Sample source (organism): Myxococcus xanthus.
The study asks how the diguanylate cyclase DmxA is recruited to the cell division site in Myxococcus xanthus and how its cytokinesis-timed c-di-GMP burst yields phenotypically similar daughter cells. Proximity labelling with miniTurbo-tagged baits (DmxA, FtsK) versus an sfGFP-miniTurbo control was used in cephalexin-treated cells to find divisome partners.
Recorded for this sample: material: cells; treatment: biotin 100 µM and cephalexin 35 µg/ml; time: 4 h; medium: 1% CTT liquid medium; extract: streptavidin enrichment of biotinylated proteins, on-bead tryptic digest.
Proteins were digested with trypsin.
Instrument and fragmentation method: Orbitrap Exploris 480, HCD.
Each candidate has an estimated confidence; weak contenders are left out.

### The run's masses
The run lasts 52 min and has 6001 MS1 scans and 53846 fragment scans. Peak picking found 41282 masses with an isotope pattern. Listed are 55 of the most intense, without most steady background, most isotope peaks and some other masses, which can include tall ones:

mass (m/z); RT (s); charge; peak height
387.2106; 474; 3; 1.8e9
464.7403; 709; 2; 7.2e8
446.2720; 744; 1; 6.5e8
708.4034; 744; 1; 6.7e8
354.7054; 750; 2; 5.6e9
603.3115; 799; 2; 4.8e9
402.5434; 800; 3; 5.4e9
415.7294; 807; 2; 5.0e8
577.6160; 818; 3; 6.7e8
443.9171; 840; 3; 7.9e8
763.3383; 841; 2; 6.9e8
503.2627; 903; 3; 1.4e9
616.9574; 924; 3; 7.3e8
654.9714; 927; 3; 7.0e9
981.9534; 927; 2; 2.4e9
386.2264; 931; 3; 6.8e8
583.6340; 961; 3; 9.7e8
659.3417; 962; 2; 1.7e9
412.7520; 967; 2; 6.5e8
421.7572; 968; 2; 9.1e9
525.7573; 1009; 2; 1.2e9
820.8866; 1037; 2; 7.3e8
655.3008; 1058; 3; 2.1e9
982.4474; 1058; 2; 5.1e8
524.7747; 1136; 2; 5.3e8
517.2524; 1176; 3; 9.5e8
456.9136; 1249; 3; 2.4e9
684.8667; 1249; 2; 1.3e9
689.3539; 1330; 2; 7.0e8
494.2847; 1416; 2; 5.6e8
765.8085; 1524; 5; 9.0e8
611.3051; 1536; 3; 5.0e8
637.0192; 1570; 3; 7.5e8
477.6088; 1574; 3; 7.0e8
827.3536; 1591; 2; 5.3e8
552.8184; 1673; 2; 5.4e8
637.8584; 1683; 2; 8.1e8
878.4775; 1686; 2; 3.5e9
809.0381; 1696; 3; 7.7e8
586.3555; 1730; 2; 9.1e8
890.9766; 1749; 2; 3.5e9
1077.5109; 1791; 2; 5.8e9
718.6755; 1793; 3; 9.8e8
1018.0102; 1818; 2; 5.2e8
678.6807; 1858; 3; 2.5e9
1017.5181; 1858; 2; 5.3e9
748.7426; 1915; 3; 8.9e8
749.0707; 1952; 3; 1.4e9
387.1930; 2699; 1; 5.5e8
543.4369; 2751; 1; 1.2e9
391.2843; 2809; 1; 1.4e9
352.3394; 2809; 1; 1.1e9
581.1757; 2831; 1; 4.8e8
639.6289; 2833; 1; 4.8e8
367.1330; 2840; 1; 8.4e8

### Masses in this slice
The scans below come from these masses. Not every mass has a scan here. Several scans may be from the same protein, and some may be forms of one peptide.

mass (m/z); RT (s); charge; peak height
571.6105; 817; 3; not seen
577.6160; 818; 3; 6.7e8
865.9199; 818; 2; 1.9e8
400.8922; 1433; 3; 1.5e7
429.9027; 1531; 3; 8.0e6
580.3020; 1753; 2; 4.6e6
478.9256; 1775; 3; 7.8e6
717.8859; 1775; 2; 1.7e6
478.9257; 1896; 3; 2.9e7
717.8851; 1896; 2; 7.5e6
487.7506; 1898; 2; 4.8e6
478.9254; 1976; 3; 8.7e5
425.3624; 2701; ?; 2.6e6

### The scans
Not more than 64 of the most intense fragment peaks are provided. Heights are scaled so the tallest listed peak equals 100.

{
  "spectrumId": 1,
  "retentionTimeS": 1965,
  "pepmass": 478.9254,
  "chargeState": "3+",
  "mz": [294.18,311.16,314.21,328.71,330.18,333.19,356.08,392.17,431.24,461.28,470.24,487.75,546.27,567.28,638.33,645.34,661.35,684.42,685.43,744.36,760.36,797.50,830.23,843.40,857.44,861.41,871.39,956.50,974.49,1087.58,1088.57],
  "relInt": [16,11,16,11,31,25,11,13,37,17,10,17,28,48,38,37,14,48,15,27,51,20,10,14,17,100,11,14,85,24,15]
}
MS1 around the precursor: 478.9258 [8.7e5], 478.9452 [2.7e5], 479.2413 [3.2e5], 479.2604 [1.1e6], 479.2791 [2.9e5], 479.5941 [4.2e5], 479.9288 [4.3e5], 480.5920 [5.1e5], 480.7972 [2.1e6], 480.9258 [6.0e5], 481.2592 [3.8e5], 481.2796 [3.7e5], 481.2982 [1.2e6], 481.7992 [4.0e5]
Sequence: FSLILTDVDHFK
Assignment confidence: very high, 99%
Source protein: diguanylate cyclase (MXAN_3705, Q1D632)
Ions assigned:
m/z 294.18: y2
m/z 314.21: int. SLI
m/z 330.18: b3-H2O
m/z 431.24: y3
m/z 461.28: b4
m/z 487.75: y8^2
m/z 546.27: y4
m/z 645.34: y5
m/z 760.36: y6
m/z 843.40: y7-H2O
m/z 861.41: y7
m/z 974.49: y8
m/z 1087.58: y9
Looks chimeric with: LLRPGFLASFASR/3 at m/z 478.94, with y3 333.19, y5 567.28, y6 638.33, b6 684.42, b7 797.50

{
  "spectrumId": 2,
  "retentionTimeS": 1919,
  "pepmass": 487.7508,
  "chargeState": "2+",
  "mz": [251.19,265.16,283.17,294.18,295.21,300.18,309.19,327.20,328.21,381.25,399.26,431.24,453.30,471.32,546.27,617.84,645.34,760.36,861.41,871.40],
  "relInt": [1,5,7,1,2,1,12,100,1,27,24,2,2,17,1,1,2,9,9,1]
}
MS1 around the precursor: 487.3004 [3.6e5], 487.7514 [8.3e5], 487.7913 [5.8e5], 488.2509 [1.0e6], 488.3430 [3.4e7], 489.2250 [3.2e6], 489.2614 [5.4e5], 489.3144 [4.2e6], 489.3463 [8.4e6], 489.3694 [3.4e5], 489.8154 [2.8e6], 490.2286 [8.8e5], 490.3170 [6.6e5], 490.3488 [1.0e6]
Against scan 1, the neutral mass is about 460.27 Da lighter. Recurring here: scan 1's y2, y3, y4, y5, y6 and y7.
Sequence: LTDVDHFK
Assignment confidence: high, 90%
Source protein: diguanylate cyclase (MXAN_3705, Q1D632)
Ions assigned:
m/z 294.18: y2
m/z 431.24: y3
m/z 546.27: y4
m/z 645.34: y5
m/z 760.36: y6
m/z 861.41: y7

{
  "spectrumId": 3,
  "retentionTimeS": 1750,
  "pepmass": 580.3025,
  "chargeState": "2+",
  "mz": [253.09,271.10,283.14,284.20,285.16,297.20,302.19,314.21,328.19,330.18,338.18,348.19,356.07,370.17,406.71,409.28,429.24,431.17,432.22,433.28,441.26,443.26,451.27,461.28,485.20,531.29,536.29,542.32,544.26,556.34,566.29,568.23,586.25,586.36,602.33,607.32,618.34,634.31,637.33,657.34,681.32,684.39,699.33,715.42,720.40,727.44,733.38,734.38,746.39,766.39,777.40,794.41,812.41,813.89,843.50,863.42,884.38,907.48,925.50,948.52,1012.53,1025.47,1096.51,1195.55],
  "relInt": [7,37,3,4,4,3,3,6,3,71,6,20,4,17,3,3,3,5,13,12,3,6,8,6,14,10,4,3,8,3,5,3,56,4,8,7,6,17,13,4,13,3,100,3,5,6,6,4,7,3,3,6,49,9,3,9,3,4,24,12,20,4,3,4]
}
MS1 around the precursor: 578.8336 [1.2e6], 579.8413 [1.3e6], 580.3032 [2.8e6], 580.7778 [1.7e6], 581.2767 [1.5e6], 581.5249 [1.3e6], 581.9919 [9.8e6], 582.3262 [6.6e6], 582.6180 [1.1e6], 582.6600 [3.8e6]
Relative to scan 1, the neutral mass is about 275.16 Da lighter. Recurring here: that scan's b4. Moved by the same mass: that scan's y4 to 271.10 (y2 here), y5 to 370.17 (y3 here), y6 to 485.20 (y4 here), y7 to 586.25 (y5 here), y8 to 699.33 (y6 here).
Sequence: FSLILTDVDH
Assignment confidence: very high, 99%
Source protein: diguanylate cyclase (MXAN_3705, Q1D632)
Ions assigned:
m/z 253.09: y2-H2O
m/z 271.10: y2
m/z 314.21: int. SLI
m/z 330.18: b3-H2O
m/z 348.19: b3
m/z 370.17: y3
m/z 406.71: y7^2
m/z 429.24: int. LTDV
m/z 433.28: a4
m/z 443.26: b4-H2O
m/z 461.28: b4
m/z 485.20: y4
m/z 568.23: y5-H2O
m/z 586.25: y5
m/z 681.32: y6-H2O
m/z 699.33: y6
m/z 794.41: y7-H2O
m/z 812.41: y7
m/z 907.48: y8-H2O
m/z 925.50: y8
m/z 1012.53: y9

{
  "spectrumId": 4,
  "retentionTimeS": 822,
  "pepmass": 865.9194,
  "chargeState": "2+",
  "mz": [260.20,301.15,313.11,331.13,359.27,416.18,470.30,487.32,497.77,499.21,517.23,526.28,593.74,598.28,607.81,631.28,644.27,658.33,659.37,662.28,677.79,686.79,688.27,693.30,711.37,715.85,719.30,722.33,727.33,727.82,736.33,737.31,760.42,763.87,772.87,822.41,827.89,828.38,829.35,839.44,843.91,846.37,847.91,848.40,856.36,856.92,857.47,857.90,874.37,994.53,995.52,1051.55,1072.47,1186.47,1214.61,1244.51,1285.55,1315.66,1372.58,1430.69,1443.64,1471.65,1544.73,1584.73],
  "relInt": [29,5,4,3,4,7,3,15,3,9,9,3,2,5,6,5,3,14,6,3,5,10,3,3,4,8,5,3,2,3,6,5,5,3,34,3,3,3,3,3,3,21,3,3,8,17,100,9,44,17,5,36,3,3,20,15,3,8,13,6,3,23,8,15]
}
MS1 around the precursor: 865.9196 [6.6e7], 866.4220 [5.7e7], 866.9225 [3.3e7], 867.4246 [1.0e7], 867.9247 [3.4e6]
Sequence: SVNDTYGHPTGDQVLK
Assignment confidence: very high, 99%
Source protein: diguanylate cyclase (MXAN_3705, Q1D632)
Ions assigned:
m/z 260.20: y2
m/z 301.15: b3
m/z 313.11: int. NDT-H2O
m/z 331.13: int. NDT
m/z 359.27: y3
m/z 416.18: b4
m/z 470.30: y4-NH3
m/z 487.32: y4
m/z 497.77: y9^2
m/z 499.21: b5-H2O
m/z 517.23: b5
m/z 526.28: y10^2
m/z 598.28: int. PTGDQV
m/z 607.81: y11^2
m/z 658.33: y12^2
m/z 659.37: y6
m/z 662.28: b6-H2O
m/z 677.79: b13-H2O^2
m/z 686.79: b13^2
m/z 715.85: y13^2
m/z 719.30: b7-H2O
m/z 727.33: b14-H2O^2
m/z 727.82: b14-NH3^2
m/z 736.33: b14^2
m/z 737.31: b7
m/z 760.42: y7
m/z 763.87: y14-H2O^2
m/z 772.87: y14^2
m/z 822.41: y15^2
m/z 846.37: a8
m/z 856.36: b8-H2O
m/z 856.92: prec-H2O^2
m/z 857.47: y8
m/z 874.37: b8
m/z 994.53: y9
m/z 1051.55: y10
m/z 1072.47: b10
m/z 1214.61: y11
m/z 1244.51: b12
m/z 1315.66: y12
m/z 1372.58: b13
m/z 1430.69: y13
m/z 1471.65: b14
m/z 1544.73: y14
m/z 1584.73: b15

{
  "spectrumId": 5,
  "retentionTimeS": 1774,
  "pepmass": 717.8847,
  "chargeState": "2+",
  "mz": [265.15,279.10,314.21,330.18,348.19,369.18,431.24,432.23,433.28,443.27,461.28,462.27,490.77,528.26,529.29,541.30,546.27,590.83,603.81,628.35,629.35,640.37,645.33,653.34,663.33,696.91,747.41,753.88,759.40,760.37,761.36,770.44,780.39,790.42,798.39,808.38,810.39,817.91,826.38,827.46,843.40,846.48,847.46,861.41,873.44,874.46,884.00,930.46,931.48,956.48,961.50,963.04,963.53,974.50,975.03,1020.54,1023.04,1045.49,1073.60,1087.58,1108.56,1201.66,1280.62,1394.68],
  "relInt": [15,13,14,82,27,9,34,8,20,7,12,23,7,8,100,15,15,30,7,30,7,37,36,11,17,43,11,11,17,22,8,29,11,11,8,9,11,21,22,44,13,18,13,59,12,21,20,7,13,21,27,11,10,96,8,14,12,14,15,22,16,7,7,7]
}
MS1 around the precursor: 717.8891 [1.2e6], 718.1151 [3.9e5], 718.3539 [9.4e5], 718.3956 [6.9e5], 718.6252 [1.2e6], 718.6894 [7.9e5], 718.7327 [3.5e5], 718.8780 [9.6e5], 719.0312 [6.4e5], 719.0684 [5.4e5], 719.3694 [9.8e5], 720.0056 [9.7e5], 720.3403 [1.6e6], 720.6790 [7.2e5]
Same neutral mass as scan 1, in a different charge state, but 3 min earlier. Recurring here: scan 1's b4, y3, y4, y6, y7, y8 and y9.
Sequence: FSLILTDVDHFK
Assignment confidence: very high, 99%
Source protein: diguanylate cyclase (MXAN_3705, Q1D632)
Ions assigned:
m/z 314.21: int. SLI
m/z 330.18: b3-H2O
m/z 348.19: b3
m/z 431.24: y3
m/z 433.28: a4
m/z 443.27: b4-H2O
m/z 461.28: b4
m/z 528.26: y4-H2O
m/z 546.27: y4
m/z 760.37: y6
m/z 843.40: y7-H2O
m/z 861.41: y7
m/z 956.48: y8-H2O
m/z 974.50: y8
m/z 1087.58: y9
Looks chimeric with: KGIYPTSVDFNGNMVPAWR/3 at m/z 718.03, with y3 432.23, b4 462.27, y4 529.29, y5 628.35, b7 747.41, y6 759.40, b8 846.48, y7 873.44, y8 930.46, b9 961.50

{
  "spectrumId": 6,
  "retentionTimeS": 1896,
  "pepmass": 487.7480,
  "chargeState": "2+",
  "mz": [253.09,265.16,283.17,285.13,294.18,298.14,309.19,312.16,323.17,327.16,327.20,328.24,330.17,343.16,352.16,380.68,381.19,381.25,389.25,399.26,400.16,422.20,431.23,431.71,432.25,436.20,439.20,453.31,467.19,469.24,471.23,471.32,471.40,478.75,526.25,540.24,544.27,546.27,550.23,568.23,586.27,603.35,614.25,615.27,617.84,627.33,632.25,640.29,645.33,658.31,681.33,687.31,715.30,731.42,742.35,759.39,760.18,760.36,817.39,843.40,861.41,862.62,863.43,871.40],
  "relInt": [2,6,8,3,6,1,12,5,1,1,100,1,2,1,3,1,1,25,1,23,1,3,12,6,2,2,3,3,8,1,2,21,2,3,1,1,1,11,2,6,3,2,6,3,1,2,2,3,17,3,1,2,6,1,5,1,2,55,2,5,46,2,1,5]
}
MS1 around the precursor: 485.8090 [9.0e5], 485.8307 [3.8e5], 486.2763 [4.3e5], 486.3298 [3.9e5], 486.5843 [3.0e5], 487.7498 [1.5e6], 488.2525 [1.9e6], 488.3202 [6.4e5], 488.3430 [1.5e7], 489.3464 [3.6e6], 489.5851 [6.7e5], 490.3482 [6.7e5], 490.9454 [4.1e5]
Same precursor as scan 2 and at about the same time. Recurring here: scan 2's y2, y4, y5, y6 and y7.
Sequence: LTDVDHFK
Assignment confidence: high, 90%
Source protein: diguanylate cyclase (MXAN_3705, Q1D632)
Ions assigned:
m/z 294.18: y2
m/z 312.16: b3-H2O
m/z 323.17: y5^2
m/z 330.17: b3
m/z 352.16: int. VDH
m/z 380.68: y6^2
m/z 400.16: int. DHF
m/z 422.20: y7-H2O^2
m/z 467.19: int. DVDH
m/z 478.75: prec-H2O^2
m/z 526.25: b5-H2O
m/z 544.27: b5
m/z 546.27: y4
m/z 627.33: y5-H2O
m/z 645.33: y5
m/z 681.33: b6
m/z 742.35: y6-H2O
m/z 760.36: y6
m/z 843.40: y7-H2O
m/z 861.41: y7

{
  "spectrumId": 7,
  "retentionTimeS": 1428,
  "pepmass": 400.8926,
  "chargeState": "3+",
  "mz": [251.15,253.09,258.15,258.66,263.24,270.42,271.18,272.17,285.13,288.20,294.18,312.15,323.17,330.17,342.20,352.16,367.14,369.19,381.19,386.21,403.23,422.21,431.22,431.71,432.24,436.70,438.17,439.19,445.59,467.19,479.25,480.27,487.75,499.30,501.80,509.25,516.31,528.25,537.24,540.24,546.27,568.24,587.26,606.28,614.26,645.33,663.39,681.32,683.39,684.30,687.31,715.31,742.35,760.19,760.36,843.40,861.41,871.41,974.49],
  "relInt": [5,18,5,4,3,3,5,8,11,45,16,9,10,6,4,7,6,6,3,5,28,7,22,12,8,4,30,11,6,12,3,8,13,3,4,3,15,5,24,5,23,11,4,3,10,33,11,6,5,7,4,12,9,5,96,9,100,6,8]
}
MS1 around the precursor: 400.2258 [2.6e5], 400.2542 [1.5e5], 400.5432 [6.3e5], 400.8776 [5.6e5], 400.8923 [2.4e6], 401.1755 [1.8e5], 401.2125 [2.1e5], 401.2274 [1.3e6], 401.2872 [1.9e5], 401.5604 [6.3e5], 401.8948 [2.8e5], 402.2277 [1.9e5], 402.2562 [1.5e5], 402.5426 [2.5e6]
Sequence: LILTDVDHFK
Assignment confidence: low, 50%
Alternative assignments: IILTDVDHFK [low, 50%]
I/L variants: identical fragment masses.
Source protein: diguanylate cyclase (MXAN_3705, Q1D632)
Ions assigned under the best match:
m/z 253.09: int. DH
m/z 285.13: int. HF
m/z 294.18: y2
m/z 312.15: int. LTD-H2O
m/z 323.17: y5^2
m/z 330.17: int. LTD
m/z 352.16: int. VDH
m/z 422.21: y7-H2O^2
m/z 431.22: y7^2
m/z 467.19: int. DVDH
m/z 487.75: y8^2
m/z 528.25: y4-H2O
m/z 546.27: y4
m/z 645.33: y5
m/z 742.35: y6-H2O
m/z 760.36: y6
m/z 843.40: y7-H2O
m/z 861.41: y7
m/z 974.49: y8

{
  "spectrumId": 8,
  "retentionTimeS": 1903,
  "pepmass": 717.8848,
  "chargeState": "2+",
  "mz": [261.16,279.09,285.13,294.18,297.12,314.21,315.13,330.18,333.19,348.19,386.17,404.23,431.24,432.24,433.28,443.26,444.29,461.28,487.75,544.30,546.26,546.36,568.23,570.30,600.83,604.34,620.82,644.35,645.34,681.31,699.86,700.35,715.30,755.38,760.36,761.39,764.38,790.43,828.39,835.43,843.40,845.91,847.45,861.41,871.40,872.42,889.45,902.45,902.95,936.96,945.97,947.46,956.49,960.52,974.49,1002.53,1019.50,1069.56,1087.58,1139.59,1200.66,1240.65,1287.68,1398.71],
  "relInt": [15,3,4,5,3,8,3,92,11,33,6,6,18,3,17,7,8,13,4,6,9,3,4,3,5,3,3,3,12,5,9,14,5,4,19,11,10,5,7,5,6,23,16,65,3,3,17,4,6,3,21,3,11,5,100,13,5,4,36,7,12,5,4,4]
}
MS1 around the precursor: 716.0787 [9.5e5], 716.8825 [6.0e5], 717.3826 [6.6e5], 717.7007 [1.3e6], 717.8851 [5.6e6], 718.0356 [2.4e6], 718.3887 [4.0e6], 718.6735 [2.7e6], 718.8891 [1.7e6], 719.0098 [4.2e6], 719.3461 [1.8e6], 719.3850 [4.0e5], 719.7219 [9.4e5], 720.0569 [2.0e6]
The same precursor as scan 5, but 2 min later. Shared peaks include that scan's b3, b4, y3, y4, y6, y7, y8 and y9.
Sequence: FSLILTDVDHFK
Assignment confidence: very high, 99%
Source protein: diguanylate cyclase (MXAN_3705, Q1D632)
Ions assigned:
m/z 294.18: y2
m/z 314.21: int. SLI
m/z 330.18: b3-H2O
m/z 348.19: b3
m/z 431.24: y3
m/z 433.28: a4
m/z 443.26: b4-H2O
m/z 461.28: b4
m/z 487.75: y8^2
m/z 546.26: y4
m/z 600.83: y10^2
m/z 644.35: y11^2
m/z 645.34: y5
m/z 760.36: y6
m/z 790.43: b7
m/z 843.40: y7-H2O
m/z 861.41: y7
m/z 956.49: y8-H2O
m/z 974.49: y8
m/z 1069.56: y9-H2O
m/z 1087.58: y9
m/z 1200.66: y10
m/z 1287.68: y11
Looks chimeric with: IFSIYEGTTHIQAMDLVGR/3 at m/z 717.70, with b2 261.16, y4 444.29, y8 889.45, y9 1002.53, y10 1139.59, y11 1240.65, y13 1398.71

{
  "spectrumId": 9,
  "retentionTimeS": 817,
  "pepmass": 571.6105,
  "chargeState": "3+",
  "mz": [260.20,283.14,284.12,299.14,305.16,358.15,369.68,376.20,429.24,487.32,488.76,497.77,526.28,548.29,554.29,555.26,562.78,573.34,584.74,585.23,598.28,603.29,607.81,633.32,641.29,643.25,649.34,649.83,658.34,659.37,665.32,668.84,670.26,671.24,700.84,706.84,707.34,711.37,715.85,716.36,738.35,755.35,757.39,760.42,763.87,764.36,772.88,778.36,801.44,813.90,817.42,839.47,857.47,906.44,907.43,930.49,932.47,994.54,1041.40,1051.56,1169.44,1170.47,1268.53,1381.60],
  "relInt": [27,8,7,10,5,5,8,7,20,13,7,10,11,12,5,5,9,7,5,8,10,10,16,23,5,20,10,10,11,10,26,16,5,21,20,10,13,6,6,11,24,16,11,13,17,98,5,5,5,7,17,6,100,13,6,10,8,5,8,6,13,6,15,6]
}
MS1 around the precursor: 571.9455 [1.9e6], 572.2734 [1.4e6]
Sequence: SVND(-h2o)TYGHPTGDQVLK
Assignment confidence: very low, 35%
Alternative assignments: S(-h2o)VNDTYGHPTGDQVLK [very low, 35%]; SVNDT(-h2o)YGHPTGDQVLK [very low, 15%]
The site of the modification is ambiguous.
Source protein: diguanylate cyclase (MXAN_3705, Q1D632)
Ions assigned under the best match:
m/z 260.20: y2
m/z 283.14: b3-H2O
m/z 284.12: b3-NH3
m/z 358.15: int. YGH
m/z 429.24: y8^2
m/z 487.32: y4
m/z 488.76: y9-H2O^2
m/z 497.77: y9^2
m/z 526.28: y10^2
m/z 598.28: int. PTGDQV
m/z 607.81: y11^2
m/z 649.34: y12-H2O^2
m/z 649.83: y12-NH3^2
m/z 658.34: y12^2
m/z 659.37: y6
m/z 706.84: y13^2
m/z 707.34: y13^2 isotope
m/z 755.35: y14-NH3^2
m/z 760.42: y7
m/z 763.87: y14^2
m/z 839.47: y8-H2O
m/z 857.47: y8
m/z 994.54: y9
m/z 1051.56: y10

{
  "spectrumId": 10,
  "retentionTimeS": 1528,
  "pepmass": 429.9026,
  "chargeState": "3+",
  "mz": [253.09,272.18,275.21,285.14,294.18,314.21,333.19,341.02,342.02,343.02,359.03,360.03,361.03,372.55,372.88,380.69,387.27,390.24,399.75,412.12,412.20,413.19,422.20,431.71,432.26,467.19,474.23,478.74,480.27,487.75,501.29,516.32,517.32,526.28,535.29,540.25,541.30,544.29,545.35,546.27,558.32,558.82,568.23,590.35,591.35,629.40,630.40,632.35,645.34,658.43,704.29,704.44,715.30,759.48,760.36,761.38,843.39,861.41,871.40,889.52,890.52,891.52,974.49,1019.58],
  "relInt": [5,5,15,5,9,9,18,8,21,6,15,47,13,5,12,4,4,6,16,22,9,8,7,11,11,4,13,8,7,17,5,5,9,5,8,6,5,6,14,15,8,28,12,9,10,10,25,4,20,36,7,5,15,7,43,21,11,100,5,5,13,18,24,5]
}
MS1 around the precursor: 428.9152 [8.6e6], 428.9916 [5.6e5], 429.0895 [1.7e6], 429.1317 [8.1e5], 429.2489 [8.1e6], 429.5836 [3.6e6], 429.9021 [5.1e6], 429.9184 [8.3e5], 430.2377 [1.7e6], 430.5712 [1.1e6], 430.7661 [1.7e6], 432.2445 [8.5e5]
Sequence: SLILTDVDHFK
Assignment confidence: low, 50%
Alternative assignments: SIILTDVDHFK [low, 50%]
I/L variants: identical fragment masses.
Source protein: diguanylate cyclase (MXAN_3705, Q1D632)
Ions assigned under the best match:
m/z 294.18: y2
m/z 314.21: b3
m/z 380.69: y6^2
m/z 422.20: y7-H2O^2
m/z 467.19: int. DVDH
m/z 478.74: y8-H2O^2
m/z 487.75: y8^2
m/z 535.29: y9-H2O^2
m/z 544.29: y9^2
m/z 546.27: y4
m/z 645.34: y5
m/z 760.36: y6
m/z 843.39: y7-H2O
m/z 861.41: y7
m/z 974.49: y8

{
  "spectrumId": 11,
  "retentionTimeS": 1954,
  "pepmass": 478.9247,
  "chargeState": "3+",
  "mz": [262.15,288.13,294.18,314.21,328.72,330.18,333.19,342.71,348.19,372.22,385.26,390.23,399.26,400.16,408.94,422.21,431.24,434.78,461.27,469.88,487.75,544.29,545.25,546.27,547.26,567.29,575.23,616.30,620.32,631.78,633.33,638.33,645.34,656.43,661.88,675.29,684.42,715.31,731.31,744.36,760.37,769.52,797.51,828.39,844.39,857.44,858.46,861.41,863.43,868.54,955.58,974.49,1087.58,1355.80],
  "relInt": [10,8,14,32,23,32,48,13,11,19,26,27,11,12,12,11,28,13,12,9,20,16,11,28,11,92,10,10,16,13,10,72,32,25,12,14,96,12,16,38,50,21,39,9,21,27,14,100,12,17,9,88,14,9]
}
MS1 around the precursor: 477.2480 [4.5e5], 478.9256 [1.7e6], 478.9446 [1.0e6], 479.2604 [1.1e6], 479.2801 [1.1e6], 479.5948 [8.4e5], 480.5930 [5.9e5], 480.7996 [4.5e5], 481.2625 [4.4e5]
The same precursor as scan 1 and at about the same time. Shared peaks include scan 1's y3, y4, y5, y6, y7, y8, y8^2 and y9.
Sequence: FSLILTDVDHFK
Assignment confidence: very high, 99%
Source protein: diguanylate cyclase (MXAN_3705, Q1D632)
Ions assigned:
m/z 294.18: y2
m/z 314.21: int. SLI
m/z 330.18: b3-H2O
m/z 348.19: b3
m/z 400.16: int. DHF
m/z 422.21: y7-H2O^2
m/z 431.24: y3
m/z 461.27: b4
m/z 487.75: y8^2
m/z 544.29: y9^2
m/z 546.27: y4
m/z 645.34: y5
m/z 760.37: y6
m/z 844.39: y7-NH3
m/z 861.41: y7
m/z 974.49: y8
m/z 1087.58: y9
Looks chimeric with: LLRPGFLASFASR/3 at m/z 478.94, with y2 262.15, y3 333.19, y5 567.29, y6 638.33, b6 684.42, b7 797.51, b8 868.54, b9 955.58

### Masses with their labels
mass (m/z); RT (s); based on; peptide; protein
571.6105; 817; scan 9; SVND(-h2o)TYGHPTGDQVLK (site uncertain); diguanylate cyclase (Q1D632)
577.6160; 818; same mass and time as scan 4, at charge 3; SVNDTYGHPTGDQVLK; diguanylate cyclase (Q1D632)
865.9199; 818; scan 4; SVNDTYGHPTGDQVLK; diguanylate cyclase (Q1D632)
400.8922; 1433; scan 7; LILTDVDHFK (I or L uncertain); diguanylate cyclase (Q1D632)
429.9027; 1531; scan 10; SLILTDVDHFK (I or L uncertain); diguanylate cyclase (Q1D632)
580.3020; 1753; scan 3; FSLILTDVDH; diguanylate cyclase (Q1D632)
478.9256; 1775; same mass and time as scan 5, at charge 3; FSLILTDVDHFK; diguanylate cyclase (Q1D632)
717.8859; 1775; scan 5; FSLILTDVDHFK; diguanylate cyclase (Q1D632)
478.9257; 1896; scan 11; FSLILTDVDHFK; diguanylate cyclase (Q1D632)
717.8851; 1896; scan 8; FSLILTDVDHFK; diguanylate cyclase (Q1D632)
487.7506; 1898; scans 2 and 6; LTDVDHFK; diguanylate cyclase (Q1D632)
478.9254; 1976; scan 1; FSLILTDVDHFK; diguanylate cyclase (Q1D632)
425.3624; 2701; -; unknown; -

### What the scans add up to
- Scans 1, 2, 3, 4, 5, 6, 7, 8, 9, 10 and 11: 6 peptides of diguanylate cyclase (MXAN_3705, Q1D632). These scans cover residues 565-592 of its 710 residues.